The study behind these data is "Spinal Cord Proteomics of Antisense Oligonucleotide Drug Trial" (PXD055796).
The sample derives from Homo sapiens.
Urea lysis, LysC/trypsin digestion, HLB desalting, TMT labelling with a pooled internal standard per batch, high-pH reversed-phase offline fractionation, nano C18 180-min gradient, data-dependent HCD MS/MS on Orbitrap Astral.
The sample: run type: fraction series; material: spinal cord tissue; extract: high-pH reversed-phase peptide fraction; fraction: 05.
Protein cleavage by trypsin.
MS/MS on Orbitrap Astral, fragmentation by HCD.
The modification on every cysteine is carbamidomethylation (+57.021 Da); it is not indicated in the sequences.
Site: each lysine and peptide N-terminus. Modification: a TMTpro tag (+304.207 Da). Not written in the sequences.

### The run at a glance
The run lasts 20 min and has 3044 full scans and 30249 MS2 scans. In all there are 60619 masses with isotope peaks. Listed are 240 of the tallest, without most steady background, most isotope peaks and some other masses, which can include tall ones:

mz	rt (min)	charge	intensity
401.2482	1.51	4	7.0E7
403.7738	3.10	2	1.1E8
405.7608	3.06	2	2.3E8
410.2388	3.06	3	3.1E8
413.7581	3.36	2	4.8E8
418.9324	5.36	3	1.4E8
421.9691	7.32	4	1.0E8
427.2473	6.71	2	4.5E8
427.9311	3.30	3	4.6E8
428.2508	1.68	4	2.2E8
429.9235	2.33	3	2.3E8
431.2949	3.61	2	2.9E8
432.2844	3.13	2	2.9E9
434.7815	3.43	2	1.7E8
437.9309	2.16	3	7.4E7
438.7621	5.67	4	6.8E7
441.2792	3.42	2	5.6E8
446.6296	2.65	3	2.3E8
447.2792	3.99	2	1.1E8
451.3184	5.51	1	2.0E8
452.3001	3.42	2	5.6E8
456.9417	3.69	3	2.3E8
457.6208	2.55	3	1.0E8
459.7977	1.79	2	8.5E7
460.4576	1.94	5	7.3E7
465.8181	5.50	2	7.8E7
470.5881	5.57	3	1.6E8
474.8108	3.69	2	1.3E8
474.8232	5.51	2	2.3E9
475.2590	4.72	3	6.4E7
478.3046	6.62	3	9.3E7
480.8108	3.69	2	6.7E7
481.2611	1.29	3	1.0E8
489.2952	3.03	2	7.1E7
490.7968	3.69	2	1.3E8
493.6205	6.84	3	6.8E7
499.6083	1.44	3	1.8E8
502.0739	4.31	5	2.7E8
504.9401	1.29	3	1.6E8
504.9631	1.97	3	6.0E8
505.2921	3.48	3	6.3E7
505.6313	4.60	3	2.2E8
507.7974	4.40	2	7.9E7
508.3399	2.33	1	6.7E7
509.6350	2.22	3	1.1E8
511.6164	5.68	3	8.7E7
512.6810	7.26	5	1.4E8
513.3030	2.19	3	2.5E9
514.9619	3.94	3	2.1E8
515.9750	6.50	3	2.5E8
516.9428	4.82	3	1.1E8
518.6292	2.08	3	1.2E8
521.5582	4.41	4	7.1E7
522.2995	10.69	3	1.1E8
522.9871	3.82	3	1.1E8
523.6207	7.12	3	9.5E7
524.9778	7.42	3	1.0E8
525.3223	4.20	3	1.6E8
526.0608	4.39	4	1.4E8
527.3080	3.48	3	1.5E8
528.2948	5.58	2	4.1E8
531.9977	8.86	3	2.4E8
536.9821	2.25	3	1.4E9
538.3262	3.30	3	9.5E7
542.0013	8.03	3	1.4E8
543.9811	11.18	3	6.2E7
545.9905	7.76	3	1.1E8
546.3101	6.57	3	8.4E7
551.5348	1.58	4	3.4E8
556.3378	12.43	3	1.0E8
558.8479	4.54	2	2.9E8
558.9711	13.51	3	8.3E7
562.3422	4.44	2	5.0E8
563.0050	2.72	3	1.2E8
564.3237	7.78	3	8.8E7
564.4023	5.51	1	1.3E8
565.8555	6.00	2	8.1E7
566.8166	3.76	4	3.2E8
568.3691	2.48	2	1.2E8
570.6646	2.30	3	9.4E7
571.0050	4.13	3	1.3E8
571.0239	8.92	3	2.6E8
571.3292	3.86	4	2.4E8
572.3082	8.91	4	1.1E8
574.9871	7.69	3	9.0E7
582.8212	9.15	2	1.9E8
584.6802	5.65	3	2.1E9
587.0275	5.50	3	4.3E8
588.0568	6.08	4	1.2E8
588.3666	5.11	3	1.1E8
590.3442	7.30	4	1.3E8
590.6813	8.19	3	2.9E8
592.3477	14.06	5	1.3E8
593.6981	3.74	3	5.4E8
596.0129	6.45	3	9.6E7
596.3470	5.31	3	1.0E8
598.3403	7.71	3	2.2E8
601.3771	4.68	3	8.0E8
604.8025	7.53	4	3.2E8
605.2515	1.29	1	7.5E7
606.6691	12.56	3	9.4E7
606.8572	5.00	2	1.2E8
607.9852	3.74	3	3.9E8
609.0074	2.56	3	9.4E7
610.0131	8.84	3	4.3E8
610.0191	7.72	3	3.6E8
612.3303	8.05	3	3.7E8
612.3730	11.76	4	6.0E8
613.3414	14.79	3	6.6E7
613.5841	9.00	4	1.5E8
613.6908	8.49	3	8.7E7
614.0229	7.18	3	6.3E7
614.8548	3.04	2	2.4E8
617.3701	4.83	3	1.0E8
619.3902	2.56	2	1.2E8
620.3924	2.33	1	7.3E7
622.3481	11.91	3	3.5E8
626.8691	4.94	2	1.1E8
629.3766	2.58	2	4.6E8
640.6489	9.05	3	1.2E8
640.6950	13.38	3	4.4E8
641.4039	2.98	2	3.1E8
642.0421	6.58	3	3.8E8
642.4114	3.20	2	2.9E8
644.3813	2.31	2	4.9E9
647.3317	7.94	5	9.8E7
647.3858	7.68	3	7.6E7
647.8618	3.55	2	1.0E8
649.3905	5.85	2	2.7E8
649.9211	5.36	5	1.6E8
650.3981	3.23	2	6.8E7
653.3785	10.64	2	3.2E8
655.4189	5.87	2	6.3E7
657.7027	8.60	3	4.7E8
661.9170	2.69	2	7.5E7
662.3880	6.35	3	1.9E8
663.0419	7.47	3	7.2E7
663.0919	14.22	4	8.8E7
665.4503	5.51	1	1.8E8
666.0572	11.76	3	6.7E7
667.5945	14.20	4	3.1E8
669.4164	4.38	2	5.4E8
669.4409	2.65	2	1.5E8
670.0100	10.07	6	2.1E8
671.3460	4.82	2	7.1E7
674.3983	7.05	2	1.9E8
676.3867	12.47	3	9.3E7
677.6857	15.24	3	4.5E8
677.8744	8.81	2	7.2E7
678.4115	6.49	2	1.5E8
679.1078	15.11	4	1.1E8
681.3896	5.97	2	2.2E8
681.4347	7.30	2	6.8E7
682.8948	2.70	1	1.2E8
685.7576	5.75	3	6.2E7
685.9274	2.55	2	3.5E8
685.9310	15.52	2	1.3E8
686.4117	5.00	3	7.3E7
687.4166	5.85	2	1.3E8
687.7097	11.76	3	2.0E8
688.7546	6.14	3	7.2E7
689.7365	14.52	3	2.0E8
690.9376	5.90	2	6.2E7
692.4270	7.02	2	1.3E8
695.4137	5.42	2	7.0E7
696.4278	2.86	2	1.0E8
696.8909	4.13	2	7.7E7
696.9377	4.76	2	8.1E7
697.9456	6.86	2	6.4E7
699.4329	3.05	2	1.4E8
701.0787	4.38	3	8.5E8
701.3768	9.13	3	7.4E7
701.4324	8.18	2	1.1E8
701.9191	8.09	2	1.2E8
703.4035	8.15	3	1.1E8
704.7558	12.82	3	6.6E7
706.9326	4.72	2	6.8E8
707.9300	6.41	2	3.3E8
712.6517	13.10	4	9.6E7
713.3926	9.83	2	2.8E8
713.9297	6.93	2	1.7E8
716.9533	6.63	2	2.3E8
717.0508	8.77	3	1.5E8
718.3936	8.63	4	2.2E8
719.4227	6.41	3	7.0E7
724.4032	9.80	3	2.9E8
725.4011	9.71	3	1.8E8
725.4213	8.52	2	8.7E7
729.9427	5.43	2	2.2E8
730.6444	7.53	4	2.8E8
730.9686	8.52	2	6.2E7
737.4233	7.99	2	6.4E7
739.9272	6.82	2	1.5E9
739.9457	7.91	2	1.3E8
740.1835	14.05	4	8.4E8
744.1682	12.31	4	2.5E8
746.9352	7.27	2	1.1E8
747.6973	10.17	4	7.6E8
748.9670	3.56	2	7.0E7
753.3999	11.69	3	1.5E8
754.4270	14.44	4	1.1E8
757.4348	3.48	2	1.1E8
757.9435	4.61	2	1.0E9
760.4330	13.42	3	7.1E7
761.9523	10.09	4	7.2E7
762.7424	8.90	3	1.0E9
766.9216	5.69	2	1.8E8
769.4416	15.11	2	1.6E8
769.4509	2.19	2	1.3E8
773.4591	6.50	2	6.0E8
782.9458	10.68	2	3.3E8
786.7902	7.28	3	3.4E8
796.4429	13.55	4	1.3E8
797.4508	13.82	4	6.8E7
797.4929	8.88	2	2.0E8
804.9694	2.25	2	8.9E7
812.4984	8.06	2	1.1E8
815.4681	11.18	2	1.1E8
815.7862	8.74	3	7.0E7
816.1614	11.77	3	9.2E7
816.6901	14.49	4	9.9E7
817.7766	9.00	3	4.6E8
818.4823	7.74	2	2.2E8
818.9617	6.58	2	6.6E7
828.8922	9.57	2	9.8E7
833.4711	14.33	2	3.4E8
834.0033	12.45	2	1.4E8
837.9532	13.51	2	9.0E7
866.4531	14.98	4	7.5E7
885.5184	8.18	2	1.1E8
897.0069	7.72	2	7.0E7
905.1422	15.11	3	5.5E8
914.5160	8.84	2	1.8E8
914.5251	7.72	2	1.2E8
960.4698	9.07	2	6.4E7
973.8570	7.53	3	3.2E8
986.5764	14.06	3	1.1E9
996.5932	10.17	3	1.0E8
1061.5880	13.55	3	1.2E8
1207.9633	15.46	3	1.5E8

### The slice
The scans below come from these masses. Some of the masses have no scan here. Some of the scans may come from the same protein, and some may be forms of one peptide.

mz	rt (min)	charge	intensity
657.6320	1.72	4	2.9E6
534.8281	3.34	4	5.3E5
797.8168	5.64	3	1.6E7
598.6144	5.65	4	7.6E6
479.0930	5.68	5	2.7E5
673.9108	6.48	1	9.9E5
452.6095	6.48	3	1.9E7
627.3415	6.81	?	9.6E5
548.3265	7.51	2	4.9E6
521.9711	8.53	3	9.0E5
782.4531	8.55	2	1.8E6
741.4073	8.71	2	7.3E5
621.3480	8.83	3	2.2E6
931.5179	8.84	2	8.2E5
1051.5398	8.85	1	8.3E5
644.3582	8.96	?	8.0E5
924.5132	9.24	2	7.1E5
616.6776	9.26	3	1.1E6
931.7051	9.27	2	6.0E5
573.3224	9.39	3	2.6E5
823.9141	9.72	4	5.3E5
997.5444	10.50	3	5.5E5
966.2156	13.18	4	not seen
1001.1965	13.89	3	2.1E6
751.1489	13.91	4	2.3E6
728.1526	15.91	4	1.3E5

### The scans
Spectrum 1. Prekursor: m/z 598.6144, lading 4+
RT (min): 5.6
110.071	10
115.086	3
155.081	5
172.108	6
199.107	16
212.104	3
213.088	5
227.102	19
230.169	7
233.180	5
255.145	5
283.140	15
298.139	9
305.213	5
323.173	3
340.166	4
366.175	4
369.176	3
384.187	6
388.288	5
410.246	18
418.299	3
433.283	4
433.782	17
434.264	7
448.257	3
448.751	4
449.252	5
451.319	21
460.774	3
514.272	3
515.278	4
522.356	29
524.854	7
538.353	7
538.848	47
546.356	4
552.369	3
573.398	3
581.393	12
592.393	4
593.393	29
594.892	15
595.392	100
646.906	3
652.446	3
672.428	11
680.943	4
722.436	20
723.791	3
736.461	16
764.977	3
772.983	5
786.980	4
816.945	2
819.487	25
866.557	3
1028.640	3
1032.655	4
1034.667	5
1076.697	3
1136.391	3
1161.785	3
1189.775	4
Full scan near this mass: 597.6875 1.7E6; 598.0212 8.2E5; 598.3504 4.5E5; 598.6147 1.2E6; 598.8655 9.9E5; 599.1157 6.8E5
What each peak is:
* 451.319 = y1
* 522.356 = y2
* 593.393 = y3
* 722.436 = y4
* 819.487 = y5
* 410.246 = y5^2+
* 460.774 = y6^2+
* 866.557 = b2
* 433.782 = b2^2+
* 1076.697 = b4
* 538.848 = b4^2+
* 1189.775 = b5
* 595.392 = b5^2+
* 672.428 = b7^2+
* 736.461 = b8^2+
* 786.980 = b9^2+
* 1161.785 = a5
* 155.081 = int(PG)
* 199.107 = int(TP)
* 227.102 = int(PE)
* 283.140 = int(PGQ)
* 298.139 = int(PEA)
* 369.176 = int(PEAA)
* 384.187 = int(PGQT)
* 305.213 = intact tag
Candidates, best first: {"EKPLLPGQTPEAAK": "very strong, 99%"}
Source protein: Protein NDRG2 (NDRG2, Q9UN36)

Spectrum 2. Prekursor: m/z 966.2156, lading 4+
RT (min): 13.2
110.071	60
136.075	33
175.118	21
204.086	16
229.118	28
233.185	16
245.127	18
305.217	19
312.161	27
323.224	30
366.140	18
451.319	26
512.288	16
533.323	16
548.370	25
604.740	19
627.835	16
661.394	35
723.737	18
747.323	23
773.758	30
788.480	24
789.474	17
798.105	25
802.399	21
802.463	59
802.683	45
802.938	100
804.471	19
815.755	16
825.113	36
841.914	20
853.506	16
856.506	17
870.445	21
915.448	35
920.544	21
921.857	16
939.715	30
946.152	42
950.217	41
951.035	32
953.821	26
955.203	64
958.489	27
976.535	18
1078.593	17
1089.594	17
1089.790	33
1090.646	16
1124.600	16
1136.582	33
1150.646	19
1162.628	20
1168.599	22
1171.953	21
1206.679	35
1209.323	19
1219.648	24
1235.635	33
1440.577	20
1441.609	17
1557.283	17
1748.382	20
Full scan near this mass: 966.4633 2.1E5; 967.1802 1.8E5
What each peak is: none made
Candidates, best first: unidentified

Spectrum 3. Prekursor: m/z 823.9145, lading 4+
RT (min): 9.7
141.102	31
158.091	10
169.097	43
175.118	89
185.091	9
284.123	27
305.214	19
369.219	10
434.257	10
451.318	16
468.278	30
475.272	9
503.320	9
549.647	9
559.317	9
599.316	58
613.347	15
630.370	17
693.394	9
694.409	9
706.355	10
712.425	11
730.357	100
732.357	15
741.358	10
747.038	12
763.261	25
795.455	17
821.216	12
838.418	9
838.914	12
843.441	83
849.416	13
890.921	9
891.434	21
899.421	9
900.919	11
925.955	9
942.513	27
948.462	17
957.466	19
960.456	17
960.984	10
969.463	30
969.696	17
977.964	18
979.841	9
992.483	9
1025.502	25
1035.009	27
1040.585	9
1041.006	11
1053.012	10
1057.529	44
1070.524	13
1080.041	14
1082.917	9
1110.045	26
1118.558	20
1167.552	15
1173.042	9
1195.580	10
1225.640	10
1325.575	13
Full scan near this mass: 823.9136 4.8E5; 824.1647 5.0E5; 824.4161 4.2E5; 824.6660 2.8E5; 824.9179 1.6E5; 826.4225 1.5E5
What each peak is:
* 175.118 = y1
* 630.370 = y5
* 706.355 = y11^2+
* 977.964 = y18^2+
* 1118.558 = y21^2+
* 468.278 = b1
* 599.316 = b2
* 730.357 = b3
* 843.441 = b4
* 942.513 = b5
* 1057.529 = b6
* 1225.640 = b8
* 158.091 = y1-NH3
* 613.347 = y5-NH3
* 891.434 = y7-NH3
* 838.418 = y15-H2O^2+
* 838.914 = y15-NH3^2+
* 969.463 = y18-NH3^2+
* 1025.502 = y19-H2O^2+
* 1110.045 = y21-NH3^2+
* 1167.552 = y22-NH3^2+
* 141.102 = int(PA-CO)
* 169.097 = int(PA)
* 284.123 = int(DPA)
* 305.214 = intact tag
Candidates, best first: {"YMMIVDPAISSSGPAGSYRPYDEGLRR": "strong, 90%"}
Source protein: Lysosomal alpha-glucosidase (GAA, P10253)

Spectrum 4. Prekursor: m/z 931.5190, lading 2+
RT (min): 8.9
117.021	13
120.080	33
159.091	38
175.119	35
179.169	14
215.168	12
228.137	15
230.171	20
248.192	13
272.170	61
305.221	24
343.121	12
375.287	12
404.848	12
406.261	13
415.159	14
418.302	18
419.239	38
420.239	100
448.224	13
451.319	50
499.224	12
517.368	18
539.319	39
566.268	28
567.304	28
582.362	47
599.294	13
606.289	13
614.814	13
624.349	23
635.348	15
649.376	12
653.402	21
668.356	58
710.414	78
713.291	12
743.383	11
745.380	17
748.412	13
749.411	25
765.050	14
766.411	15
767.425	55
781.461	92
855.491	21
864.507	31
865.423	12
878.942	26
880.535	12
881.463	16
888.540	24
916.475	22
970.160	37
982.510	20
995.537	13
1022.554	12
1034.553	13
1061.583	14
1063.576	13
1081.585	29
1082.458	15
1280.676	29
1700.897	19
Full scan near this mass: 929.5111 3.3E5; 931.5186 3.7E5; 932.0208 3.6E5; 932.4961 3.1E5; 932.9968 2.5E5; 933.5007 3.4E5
What each peak is:
* 451.319 = y1
* 582.362 = y2
* 653.402 = y3
* 710.414 = y4
* 781.461 = y5
* 880.535 = y6
* 420.239 = b1
* 567.304 = b2
* 668.356 = b3
* 767.425 = b4
* 881.463 = b5
* 982.510 = b6
* 1081.585 = b7
* 1280.676 = b10
* 749.411 = b4-H2O
* 1063.576 = b7-H2O
* 539.319 = a2
* 120.080 = imm. F
Candidates, best first: {"DFTVNTVAGAMK": "very strong, 99%"}
Source protein: Rho GTPase-activating protein 35 (ARHGAP35, Q9NRY4)

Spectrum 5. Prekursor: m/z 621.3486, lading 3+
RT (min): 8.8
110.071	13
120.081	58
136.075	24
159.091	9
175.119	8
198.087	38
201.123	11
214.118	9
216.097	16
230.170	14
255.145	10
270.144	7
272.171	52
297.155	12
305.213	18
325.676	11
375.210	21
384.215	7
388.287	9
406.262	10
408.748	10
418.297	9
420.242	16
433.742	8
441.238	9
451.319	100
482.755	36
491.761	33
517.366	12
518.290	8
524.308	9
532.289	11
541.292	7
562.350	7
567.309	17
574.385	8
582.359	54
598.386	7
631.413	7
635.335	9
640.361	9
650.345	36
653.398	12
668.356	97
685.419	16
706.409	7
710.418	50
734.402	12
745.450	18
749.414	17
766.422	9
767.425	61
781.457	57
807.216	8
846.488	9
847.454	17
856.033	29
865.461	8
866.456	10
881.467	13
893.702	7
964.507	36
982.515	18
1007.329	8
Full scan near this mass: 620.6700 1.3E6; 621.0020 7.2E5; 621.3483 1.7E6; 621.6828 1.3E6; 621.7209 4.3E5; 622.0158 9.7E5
Same neutral mass as scan 4, in a different charge state and at about the same time. Recurring here: that scan's b4, b5, b6, y1, y2, y3, y4 and y5.
What each peak is:
* 451.319 = y1
* 582.359 = y2
* 653.398 = y3
* 710.418 = y4
* 781.457 = y5
* 420.242 = b1
* 567.309 = b2
* 668.356 = b3
* 767.425 = b4
* 881.467 = b5
* 982.515 = b6
* 650.345 = b3-H2O
* 749.414 = b4-H2O
* 964.507 = b6-H2O
* 640.361 = a3
* 198.087 = int(NT-H2O)
* 201.123 = int(TV)
* 214.118 = int(VN)
* 216.097 = int(NT)
* 120.081 = imm. F
* 305.213 = intact tag
Candidates, best first: {"DFTVNTVAGAMK": "very strong, 99%"}
Source protein: Rho GTPase-activating protein 35 (ARHGAP35, Q9NRY4)

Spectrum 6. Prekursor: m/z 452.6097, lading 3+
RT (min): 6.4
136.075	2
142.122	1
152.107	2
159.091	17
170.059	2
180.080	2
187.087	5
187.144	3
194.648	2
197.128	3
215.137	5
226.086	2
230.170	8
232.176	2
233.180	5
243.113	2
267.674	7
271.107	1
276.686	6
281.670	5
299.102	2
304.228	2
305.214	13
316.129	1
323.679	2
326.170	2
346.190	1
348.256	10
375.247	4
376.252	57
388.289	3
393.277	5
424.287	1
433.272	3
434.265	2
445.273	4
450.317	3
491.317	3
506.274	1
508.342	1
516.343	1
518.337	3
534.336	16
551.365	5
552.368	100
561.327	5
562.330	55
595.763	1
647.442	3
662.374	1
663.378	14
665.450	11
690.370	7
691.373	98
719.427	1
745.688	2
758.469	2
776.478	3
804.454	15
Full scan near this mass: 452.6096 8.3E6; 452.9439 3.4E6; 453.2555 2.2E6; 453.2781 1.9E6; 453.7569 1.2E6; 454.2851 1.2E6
What each peak is:
* 552.368 = y2
* 276.686 = y2^2+
* 665.450 = y3
* 433.272 = b2
* 561.327 = b3
* 690.370 = b4
* 647.442 = y3-H2O
* 776.478 = y4-H2O
* 662.374 = a4
* 305.214 = intact tag
* 562.330 = b3 isotope
* 663.378 = a4 isotope
* 691.373 = b4 isotope
Candidates, best first: {"GAQEITK isolated at M+1": "weak, 55%"}

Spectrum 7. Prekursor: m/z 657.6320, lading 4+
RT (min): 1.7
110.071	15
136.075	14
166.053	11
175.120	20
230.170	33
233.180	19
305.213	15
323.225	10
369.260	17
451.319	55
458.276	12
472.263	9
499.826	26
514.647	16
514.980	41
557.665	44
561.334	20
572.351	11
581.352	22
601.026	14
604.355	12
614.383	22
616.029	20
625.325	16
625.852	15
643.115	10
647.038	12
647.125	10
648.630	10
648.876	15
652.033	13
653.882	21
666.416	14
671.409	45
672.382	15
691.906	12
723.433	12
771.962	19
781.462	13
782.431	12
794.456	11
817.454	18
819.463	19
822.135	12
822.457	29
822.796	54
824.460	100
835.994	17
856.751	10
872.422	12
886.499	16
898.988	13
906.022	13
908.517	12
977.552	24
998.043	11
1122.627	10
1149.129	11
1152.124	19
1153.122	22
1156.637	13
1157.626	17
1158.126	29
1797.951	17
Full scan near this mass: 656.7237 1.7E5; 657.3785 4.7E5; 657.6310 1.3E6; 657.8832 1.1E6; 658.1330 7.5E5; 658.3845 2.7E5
What each peak is:
* 451.319 = y1
* 614.383 = y2
* 671.409 = y3
* 886.499 = y5
* 369.260 = b1^2+
* 771.962 = b5^2+
* 514.980 = b5^3+
* 835.994 = b6^2+
* 557.665 = b6^3+
* 581.352 = b7^3+
* 782.431 = y4-NH3
* 906.022 = b8-H2O^2+
* 136.075 = imm. Y
* 305.213 = intact tag
Candidates, best first: {"KKEEDQASQGYK": "very strong, 99%"}
Source protein: Rho GTPase-activating protein 35 (ARHGAP35, Q9NRY4)

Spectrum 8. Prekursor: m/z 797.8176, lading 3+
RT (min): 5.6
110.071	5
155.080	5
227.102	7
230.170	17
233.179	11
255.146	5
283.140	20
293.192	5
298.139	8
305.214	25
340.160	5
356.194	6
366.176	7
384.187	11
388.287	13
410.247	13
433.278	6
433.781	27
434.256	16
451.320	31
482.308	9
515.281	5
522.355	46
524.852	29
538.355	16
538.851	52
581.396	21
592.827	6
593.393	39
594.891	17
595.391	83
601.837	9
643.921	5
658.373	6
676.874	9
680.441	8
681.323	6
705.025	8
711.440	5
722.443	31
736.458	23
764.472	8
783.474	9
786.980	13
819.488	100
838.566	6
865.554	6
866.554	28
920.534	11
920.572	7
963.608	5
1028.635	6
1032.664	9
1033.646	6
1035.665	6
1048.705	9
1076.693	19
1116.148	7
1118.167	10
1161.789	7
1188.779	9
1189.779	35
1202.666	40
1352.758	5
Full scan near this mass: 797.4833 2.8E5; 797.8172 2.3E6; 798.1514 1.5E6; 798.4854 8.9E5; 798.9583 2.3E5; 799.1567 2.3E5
The same neutral mass as scan 1, in a different charge state and at about the same time. Recurring here: that scan's b5^2+, b8^2+, b9^2+, y1, y2, y3, y5 and y5^2+.
What each peak is:
* 451.320 = y1
* 522.355 = y2
* 593.393 = y3
* 819.488 = y5
* 410.247 = y5^2+
* 920.534 = y6
* 1202.666 = y9
* 601.837 = y9^2+
* 658.373 = y10^2+
* 434.256 = b1
* 866.554 = b2
* 433.781 = b2^2+
* 963.608 = b3
* 482.308 = b3^2+
* 1076.693 = b4
* 538.851 = b4^2+
* 1189.779 = b5
* 595.391 = b5^2+
* 643.921 = b6^2+
* 736.458 = b8^2+
* 786.980 = b9^2+
* 592.827 = y9-H2O^2+
* 838.566 = a2
* 1161.789 = a5
* 155.080 = int(PG)
* 227.102 = int(PE)
* 283.140 = int(PGQ)
* 298.139 = int(PEA)
* 384.187 = int(PGQT)
* 305.214 = intact tag
Candidates, best first: {"EKPLLPGQTPEAAK": "very strong, 99%"}
Source protein: Protein NDRG2 (NDRG2, Q9UN36)

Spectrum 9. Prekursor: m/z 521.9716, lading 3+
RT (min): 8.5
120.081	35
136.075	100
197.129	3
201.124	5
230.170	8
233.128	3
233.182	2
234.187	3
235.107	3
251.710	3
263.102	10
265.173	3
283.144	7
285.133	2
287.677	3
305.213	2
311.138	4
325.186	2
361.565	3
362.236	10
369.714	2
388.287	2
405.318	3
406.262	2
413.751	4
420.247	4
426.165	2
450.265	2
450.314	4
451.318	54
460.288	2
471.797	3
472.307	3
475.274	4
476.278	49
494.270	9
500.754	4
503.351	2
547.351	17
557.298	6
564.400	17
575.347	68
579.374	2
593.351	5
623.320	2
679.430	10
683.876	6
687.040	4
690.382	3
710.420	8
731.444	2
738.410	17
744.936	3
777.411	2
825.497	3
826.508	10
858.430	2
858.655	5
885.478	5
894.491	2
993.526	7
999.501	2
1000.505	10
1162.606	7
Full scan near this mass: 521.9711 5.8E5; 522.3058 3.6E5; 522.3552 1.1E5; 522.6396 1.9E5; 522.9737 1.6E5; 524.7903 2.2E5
What each peak is:
* 451.318 = y1
* 564.400 = y2
* 679.430 = y3
* 413.751 = y4^2+
* 362.236 = b1
* 476.278 = b2
* 575.347 = b3
* 738.410 = b4
* 885.478 = b5
* 1000.505 = b6
* 547.351 = a3
* 710.420 = a4
* 235.107 = int(FD-CO)
* 263.102 = int(FD)
* 283.144 = int(YF-CO)
* 311.138 = int(YF)
* 426.165 = int(YFD)
* 120.081 = imm. F
* 136.075 = imm. Y
* 305.213 = intact tag
Candidates, best first: {"GNVYFDLK": "very strong, 99%"}
Source protein: Probable cysteine--tRNA ligase, mitochondrial (CARS2, Q9HA77)

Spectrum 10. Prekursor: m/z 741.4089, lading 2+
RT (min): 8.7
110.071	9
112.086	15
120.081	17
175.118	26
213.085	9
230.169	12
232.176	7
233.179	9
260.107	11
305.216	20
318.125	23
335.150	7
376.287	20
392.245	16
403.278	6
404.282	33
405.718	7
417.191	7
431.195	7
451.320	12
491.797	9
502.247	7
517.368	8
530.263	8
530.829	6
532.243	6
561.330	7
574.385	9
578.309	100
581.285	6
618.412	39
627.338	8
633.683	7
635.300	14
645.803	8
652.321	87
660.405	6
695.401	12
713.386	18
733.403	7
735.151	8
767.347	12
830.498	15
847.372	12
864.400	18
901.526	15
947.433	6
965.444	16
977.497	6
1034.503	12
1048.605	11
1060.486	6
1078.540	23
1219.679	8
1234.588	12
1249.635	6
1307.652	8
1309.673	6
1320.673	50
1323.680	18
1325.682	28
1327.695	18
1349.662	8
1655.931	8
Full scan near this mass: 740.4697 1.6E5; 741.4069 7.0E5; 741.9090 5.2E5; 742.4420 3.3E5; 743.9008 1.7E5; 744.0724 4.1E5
What each peak is:
* 175.118 = y1
* 335.150 = y2
* 581.285 = y4
* 652.321 = y5
* 767.347 = y6
* 864.400 = y7
* 965.444 = y8
* 1078.540 = y9
* 404.282 = b1
* 517.368 = b2
* 618.412 = b3
* 830.498 = b5
* 901.526 = b6
* 1048.605 = b7
* 318.125 = y2-NH3
* 417.191 = y3-NH3
* 635.300 = y5-NH3
* 847.372 = y7-NH3
* 947.433 = y8-H2O
* 376.287 = a1
* 213.085 = int(PD)
* 260.107 = int(VC)
* 530.263 = int(PDAFV)
* 112.086 = imm. R-NH3
* 120.081 = imm. F
Candidates, best first: {"VLTPDAFVCR": "very strong, 99%"}
Source protein: Plasma kallikrein (KLKB1, P03952)

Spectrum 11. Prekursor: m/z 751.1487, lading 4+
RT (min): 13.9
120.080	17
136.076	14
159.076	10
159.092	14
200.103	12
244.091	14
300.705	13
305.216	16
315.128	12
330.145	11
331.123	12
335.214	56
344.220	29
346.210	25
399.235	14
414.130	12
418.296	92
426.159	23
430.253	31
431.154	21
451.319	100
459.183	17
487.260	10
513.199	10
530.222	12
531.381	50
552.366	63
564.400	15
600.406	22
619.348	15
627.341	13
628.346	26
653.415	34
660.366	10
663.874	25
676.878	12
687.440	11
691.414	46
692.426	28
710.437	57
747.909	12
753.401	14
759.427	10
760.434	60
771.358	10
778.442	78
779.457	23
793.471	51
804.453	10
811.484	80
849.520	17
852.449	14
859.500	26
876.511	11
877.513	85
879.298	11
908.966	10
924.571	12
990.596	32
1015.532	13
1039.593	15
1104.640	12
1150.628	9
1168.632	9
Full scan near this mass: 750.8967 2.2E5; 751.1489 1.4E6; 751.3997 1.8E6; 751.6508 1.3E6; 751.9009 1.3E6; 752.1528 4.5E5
What each peak is:
* 451.319 = y1
* 552.366 = y2
* 653.415 = y3
* 710.437 = y4
* 811.484 = y5
* 924.571 = y6
* 1039.593 = y7
* 1168.632 = y8
* 418.296 = b1
* 531.381 = b2
* 691.414 = b3
* 778.442 = b4
* 877.513 = b5
* 990.596 = b6
* 1104.640 = b8
* 692.426 = y4-H2O
* 793.471 = y5-H2O
* 1150.628 = y8-H2O
* 760.434 = b4-H2O
* 859.500 = b5-H2O
* 849.520 = a5
* 159.076 = int(GT)
* 200.103 = int(QA)
* 244.091 = int(DQ)
* 315.128 = int(DQA)
* 331.123 = int(GGTD)
* 431.154 = int(WED)
* 159.092 = imm. W
* 305.216 = intact tag
Candidates, best first: {"LLCSVIGGTDQAQWEDITGTTK": "very strong, 99%"}
Source protein: Ankyrin-1 (ANK1, P16157)

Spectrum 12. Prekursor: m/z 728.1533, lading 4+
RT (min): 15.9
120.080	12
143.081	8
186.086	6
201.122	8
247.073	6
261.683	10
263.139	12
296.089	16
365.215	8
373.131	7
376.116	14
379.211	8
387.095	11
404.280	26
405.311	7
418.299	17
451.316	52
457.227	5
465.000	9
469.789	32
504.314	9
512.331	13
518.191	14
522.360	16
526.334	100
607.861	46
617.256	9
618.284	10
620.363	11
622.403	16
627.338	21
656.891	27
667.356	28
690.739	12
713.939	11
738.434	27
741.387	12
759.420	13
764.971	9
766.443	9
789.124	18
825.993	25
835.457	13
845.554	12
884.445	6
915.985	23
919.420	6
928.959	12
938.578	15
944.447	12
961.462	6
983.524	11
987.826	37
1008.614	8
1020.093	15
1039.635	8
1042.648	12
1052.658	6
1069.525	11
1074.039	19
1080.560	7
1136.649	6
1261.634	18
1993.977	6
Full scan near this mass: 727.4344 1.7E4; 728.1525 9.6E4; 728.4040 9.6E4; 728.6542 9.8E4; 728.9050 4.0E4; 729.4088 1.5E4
What each peak is:
* 451.316 = y1
* 522.360 = y2
* 261.683 = y2^2+
* 738.434 = y4
* 627.338 = y20^4+
* 404.280 = b1
* 938.578 = b7
* 469.789 = b7^2+
* 526.334 = b8^2+
* 607.861 = b9^2+
* 713.939 = b11^2+
* 915.985 = b14^2+
* 835.457 = y5-H2O
* 457.227 = int(DLLD)
* 518.191 = int(LECD)
Candidates, best first: {"VGALHGVLYVLECDLLDDTAK": "strong, 90%"}
Source protein: Huntingtin (HTT, P42858)

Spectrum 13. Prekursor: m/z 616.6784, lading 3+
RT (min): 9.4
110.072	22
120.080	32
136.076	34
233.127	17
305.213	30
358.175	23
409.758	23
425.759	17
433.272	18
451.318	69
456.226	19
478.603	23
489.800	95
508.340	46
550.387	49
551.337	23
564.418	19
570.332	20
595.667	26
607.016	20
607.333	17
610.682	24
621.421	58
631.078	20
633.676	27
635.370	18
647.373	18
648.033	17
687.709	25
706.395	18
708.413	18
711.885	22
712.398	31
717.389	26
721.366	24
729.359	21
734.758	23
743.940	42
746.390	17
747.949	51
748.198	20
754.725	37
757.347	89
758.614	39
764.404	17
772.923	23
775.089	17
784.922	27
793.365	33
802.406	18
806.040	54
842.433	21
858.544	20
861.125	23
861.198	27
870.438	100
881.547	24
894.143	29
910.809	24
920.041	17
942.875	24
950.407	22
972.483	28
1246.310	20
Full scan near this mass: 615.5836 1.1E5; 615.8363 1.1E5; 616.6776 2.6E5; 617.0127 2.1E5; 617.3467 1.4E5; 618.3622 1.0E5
What each peak is:
* 451.318 = y1
* 508.340 = y2
* 621.421 = y3
* 881.547 = y5
* 489.800 = y6^2+
* 757.347 = b3
* 870.438 = b4
* 729.359 = a3
* 842.433 = a4
* 610.682 = p-H2O^3+
* 358.175 = int(PPY)
* 136.076 = imm. Y
* 305.213 = intact tag
Candidates, best first: {"YCELPPYLGK": "very strong, 99%"}
Source protein: Lysophospholipase D GDPD1 (GDPD1, Q8N9F7)

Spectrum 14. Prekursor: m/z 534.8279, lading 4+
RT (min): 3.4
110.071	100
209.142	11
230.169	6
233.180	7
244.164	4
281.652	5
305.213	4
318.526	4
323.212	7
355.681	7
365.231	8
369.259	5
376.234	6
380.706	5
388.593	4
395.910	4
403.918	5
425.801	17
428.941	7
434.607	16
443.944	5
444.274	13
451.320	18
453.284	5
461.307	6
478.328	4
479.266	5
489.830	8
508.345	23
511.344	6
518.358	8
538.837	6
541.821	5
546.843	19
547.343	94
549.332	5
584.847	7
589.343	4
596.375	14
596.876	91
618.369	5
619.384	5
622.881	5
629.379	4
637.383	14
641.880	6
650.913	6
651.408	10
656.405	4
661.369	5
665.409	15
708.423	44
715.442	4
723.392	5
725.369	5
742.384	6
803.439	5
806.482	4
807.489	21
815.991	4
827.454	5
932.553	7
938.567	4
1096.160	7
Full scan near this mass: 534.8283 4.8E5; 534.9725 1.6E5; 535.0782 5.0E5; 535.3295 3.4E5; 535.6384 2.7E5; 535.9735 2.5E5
What each peak is:
* 451.320 = y1
* 508.345 = y2
* 637.383 = y3
* 708.423 = y4
* 807.489 = y5
* 369.259 = b1^2+
* 425.801 = b2^2+
* 489.830 = b3^2+
* 547.343 = b4^2+
* 596.876 = b5^2+
* 665.409 = b6^2+
* 443.944 = b6^3+
* 619.384 = y3-H2O
* 538.837 = b4-NH3^2+
* 656.405 = b6-H2O^2+
* 806.482 = b9-NH3^2+
* 110.071 = imm. H
* 305.213 = intact tag
Candidates, best first: {"KLQDVHVAEGK": "very strong, 99%"}
Source protein: Myosin light chain kinase, smooth muscle (MYLK, Q15746)

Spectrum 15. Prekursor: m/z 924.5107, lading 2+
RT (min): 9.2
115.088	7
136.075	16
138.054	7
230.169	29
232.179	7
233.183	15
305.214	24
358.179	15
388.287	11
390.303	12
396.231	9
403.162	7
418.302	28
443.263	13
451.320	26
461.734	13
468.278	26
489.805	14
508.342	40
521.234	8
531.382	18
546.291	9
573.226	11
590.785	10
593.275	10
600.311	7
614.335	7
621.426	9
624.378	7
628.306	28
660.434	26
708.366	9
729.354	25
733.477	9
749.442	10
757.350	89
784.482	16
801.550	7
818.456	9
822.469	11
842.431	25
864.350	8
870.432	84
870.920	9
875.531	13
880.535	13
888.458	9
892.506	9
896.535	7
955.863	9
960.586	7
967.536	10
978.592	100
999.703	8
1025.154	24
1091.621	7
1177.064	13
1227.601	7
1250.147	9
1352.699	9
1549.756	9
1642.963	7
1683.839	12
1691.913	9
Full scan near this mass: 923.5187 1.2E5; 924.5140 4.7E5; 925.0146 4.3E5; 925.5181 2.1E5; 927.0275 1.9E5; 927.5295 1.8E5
Same neutral mass as scan 13, at another charge and at about the same time. Recurring here: scan 13's b3, b4, y1, y2, y3 and y6^2+.
What each peak is:
* 451.320 = y1
* 508.342 = y2
* 621.426 = y3
* 784.482 = y4
* 978.592 = y6
* 489.805 = y6^2+
* 468.278 = b1
* 628.306 = b2
* 757.350 = b3
* 870.432 = b4
* 1227.601 = b7
* 600.311 = a2
* 729.354 = a3
* 358.179 = int(PPY)
* 403.162 = int(CEL)
* 136.075 = imm. Y
* 305.214 = intact tag
Candidates, best first: {"YCELPPYLGK": "very strong, 99%"}
Source protein: Lysophospholipase D GDPD1 (GDPD1, Q8N9F7)

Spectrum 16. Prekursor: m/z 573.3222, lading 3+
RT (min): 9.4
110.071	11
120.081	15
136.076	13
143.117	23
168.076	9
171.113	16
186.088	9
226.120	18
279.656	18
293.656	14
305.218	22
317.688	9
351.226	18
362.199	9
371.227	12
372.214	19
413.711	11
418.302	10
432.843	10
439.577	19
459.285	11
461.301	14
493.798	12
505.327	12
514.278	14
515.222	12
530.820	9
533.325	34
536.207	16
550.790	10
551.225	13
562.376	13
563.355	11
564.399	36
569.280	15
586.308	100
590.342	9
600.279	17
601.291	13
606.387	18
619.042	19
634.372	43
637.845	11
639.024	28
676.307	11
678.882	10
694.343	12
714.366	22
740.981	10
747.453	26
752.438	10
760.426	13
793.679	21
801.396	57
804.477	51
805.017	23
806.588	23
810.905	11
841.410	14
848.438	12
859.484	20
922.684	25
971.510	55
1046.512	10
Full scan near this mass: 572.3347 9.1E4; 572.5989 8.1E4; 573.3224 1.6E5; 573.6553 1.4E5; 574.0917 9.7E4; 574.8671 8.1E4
What each peak is:
* 586.308 = y4
* 293.656 = y4^2+
* 714.366 = y5
* 801.396 = y6
* 971.510 = y8
* 362.199 = y9^3+
* 418.302 = b1
* 533.325 = b2
* 634.372 = b3
* 747.453 = b4
* 804.477 = b5
* 569.280 = y4-NH3
* 505.327 = a2
* 859.484 = p^2+
* 371.227 = int(IGIS)
Candidates, best first: {"LDTIGISQPQWR": "very strong, 99%"}
Source protein: Multifunctional protein CAD (CAD, P27708)

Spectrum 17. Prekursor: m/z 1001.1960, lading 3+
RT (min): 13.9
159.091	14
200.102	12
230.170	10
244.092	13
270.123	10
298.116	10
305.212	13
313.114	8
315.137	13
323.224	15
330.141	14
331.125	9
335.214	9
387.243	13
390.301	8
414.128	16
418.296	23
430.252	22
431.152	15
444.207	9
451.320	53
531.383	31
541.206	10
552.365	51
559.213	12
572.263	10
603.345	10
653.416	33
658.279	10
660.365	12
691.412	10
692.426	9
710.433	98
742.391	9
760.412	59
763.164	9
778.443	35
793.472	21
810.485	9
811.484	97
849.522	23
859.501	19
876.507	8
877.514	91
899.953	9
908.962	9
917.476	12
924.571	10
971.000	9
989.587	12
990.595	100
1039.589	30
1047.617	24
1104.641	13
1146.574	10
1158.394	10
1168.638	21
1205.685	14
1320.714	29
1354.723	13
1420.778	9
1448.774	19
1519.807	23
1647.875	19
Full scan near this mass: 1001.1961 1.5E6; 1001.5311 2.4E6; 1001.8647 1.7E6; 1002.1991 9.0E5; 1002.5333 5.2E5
Same neutral mass as scan 11, at another charge and at about the same time. Shared peaks include that scan's y1, y2, y3, y4, y5, y6, y7 and y8.
What each peak is:
* 451.320 = y1
* 552.365 = y2
* 653.416 = y3
* 710.433 = y4
* 811.484 = y5
* 924.571 = y6
* 1039.589 = y7
* 1168.638 = y8
* 1354.723 = y9
* 418.296 = b1
* 531.383 = b2
* 691.412 = b3
* 778.443 = b4
* 877.514 = b5
* 990.595 = b6
* 1047.617 = b7
* 1104.641 = b8
* 1205.685 = b9
* 1320.714 = b10
* 1448.774 = b11
* 1519.807 = b12
* 1647.875 = b13
* 692.426 = y4-H2O
* 793.472 = y5-H2O
* 859.501 = b5-H2O
* 390.301 = a1
* 849.522 = a5
* 1420.778 = a11
* 200.102 = int(QA)
* 244.092 = int(DQ)
* 331.125 = int(GGTD)
* 431.152 = int(WED)
* 559.213 = int(QWED)
* 159.091 = imm. W
* 305.212 = intact tag
Candidates, best first: {"LLCSVIGGTDQAQWEDITGTTK": "very strong, 99%"}
Source protein: Ankyrin-1 (ANK1, P16157)

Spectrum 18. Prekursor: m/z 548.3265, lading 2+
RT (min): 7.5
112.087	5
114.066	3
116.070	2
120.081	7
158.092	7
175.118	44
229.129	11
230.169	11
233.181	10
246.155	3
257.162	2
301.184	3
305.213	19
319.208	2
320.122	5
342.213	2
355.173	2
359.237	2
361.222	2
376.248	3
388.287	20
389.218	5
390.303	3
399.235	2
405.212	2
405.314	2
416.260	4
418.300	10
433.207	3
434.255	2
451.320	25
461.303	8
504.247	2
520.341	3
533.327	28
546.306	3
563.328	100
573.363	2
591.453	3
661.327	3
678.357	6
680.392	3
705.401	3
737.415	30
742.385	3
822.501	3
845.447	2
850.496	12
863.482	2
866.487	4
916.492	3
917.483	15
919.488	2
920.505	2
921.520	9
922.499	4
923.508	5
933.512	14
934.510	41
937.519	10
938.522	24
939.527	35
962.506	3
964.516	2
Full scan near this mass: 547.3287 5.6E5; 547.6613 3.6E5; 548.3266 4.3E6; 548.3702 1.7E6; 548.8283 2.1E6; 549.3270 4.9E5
What each peak is:
* 175.118 = y1
* 246.155 = y2
* 359.237 = y3
* 416.260 = y4
* 563.328 = y5
* 678.357 = y6
* 418.300 = b1
* 533.327 = b2
* 680.392 = b3
* 737.415 = b4
* 850.496 = b5
* 921.520 = b6
* 158.092 = y1-NH3
* 229.129 = y2-NH3
* 342.213 = y3-NH3
* 399.235 = y4-NH3
* 546.306 = y5-NH3
* 661.327 = y6-NH3
* 390.303 = a1
* 822.501 = a5
* 320.122 = int(DFG)
* 389.218 = int(FGLA)
* 433.207 = int(DFGL)
* 112.087 = imm. R-NH3
* 120.081 = imm. F
* 305.213 = intact tag
Candidates, best first: {"IDFGLAR": "moderate, 65%", "LDFGLAR": "very weak, 35%"}
Source protein: Myosin light chain kinase, smooth muscle (MYLK, Q15746) (or a close relative)

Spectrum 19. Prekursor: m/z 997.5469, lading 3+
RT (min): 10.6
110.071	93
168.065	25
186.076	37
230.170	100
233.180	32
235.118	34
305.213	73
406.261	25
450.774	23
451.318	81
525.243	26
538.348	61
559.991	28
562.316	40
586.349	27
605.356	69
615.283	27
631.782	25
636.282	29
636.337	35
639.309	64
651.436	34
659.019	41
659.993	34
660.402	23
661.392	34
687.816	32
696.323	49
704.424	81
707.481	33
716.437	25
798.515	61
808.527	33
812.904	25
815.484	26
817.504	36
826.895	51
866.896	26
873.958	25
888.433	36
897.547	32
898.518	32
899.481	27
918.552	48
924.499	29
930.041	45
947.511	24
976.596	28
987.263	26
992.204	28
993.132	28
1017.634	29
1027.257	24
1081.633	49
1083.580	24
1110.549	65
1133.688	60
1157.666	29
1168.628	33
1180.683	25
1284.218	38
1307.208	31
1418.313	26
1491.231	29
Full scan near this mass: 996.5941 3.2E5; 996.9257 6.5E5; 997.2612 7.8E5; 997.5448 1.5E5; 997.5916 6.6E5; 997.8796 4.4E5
What each peak is:
* 451.318 = y1
* 538.348 = y2
* 651.436 = y3
* 798.515 = y4
* 1081.633 = y6
* 406.261 = b1
* 605.356 = b3
* 704.424 = b4
* 817.504 = b5
* 918.552 = b6
* 1017.634 = b7
* 110.071 = imm. H
* 305.213 = intact tag
Candidates, best first: {"TQAVLTVQEPHDGTQPWFISK": "very strong, 99%"}
Source protein: Myosin light chain kinase, smooth muscle (MYLK, Q15746)

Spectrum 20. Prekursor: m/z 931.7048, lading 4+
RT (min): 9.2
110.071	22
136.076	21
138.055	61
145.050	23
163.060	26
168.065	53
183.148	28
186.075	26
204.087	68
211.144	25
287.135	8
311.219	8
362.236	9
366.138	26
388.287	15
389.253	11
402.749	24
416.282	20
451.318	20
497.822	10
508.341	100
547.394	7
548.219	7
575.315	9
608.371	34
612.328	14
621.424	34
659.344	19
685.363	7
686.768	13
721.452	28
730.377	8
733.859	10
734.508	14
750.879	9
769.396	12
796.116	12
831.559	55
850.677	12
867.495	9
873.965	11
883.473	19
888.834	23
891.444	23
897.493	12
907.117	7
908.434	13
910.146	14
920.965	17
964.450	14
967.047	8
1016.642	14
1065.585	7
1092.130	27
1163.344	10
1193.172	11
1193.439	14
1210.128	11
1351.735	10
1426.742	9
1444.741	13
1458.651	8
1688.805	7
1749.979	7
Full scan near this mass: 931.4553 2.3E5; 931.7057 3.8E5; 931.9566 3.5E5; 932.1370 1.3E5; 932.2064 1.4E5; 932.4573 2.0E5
What each peak is:
* 451.318 = y1
* 508.341 = y2
* 621.424 = y3
* 311.219 = y3^2+
* 734.508 = y4
* 831.559 = y5
* 416.282 = y5^2+
* 1016.642 = y7
* 362.236 = b1
* 608.371 = b3
* 721.452 = b4
* 1065.585 = b7
* 138.055 = ox HexNAc fragment
* 168.065 = ox HexNAc-2H2O
* 186.075 = ox HexNAc-H2O
* 204.087 = ox HexNAc
* 366.138 = ox HexHexNAc
* 769.396 = Y5^4+
* 1193.172 = Y1^2+
* 183.148 = int(PL-CO)
* 211.144 = int(PL)
* 287.135 = int(TGQ)
Candidates, best first: {"GVFITN[Glycan:HexNAc2Hex7]ETGQPLIGK isolated at M+1": "strong, 90%"}
Source protein: Lysosomal alpha-glucosidase (GAA, P10253)

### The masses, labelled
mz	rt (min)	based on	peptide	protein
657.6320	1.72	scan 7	KKEEDQASQGYK	ARHGAP35
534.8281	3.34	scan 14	KLQDVHVAEGK	MYLK
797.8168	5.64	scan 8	EKPLLPGQTPEAAK	NDRG2
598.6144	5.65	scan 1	EKPLLPGQTPEAAK	NDRG2
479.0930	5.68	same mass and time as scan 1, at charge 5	EKPLLPGQTPEAAK	NDRG2
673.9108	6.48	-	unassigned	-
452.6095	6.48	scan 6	GAQEITK isolated at M+1 (uncertain)	-
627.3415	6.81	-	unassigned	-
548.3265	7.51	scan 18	IDFGLAR (I or L uncertain)	MYLK (or a close relative)
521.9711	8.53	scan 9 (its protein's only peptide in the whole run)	GNVYFDLK	CARS2 (rests on one peptide)
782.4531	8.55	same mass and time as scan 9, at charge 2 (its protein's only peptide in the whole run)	GNVYFDLK	CARS2 (rests on one peptide)
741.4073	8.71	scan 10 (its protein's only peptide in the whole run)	VLTPDAFVCR	KLKB1 (rests on one peptide)
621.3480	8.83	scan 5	DFTVNTVAGAMK	ARHGAP35
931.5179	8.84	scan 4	DFTVNTVAGAMK	ARHGAP35
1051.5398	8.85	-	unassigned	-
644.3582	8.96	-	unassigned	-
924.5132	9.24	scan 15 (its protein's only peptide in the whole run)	YCELPPYLGK	GDPD1 (rests on one peptide)
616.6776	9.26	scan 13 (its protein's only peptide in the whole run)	YCELPPYLGK	GDPD1 (rests on one peptide)
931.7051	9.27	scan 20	GVFITN[Glycan:HexNAc2Hex7]ETGQPLIGK isolated at M+1	GAA
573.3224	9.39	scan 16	LDTIGISQPQWR	CAD
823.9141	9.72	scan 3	YMMIVDPAISSSGPAGSYRPYDEGLRR	GAA
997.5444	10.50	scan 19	TQAVLTVQEPHDGTQPWFISK	MYLK
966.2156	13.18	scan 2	unassigned	-
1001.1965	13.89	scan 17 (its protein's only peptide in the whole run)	LLCSVIGGTDQAQWEDITGTTK	ANK1 (rests on one peptide)
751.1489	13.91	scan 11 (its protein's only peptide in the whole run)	LLCSVIGGTDQAQWEDITGTTK	ANK1 (rests on one peptide)
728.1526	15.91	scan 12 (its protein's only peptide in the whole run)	VGALHGVLYVLECDLLDDTAK	HTT (rests on one peptide)

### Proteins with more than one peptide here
- Scans 3 and 20: 2 peptides of Lysosomal alpha-glucosidase (GAA, P10253). These scans cover residues 438-479 of its 952 residues.
- Scans 4, 5 and 7: 2 peptides of Rho GTPase-activating protein 35 (ARHGAP35, Q9NRY4). These scans cover residues 1188-1199 and 1311-1322 of its 1499 residues.
- Scans 14, 18 and 19: 3 peptides of Myosin light chain kinase, smooth muscle (MYLK, Q15746). These scans cover residues 706-726, 1103-1113 and 1604-1610 of its 1914 residues. 1 of the peptides could also come from a close relative.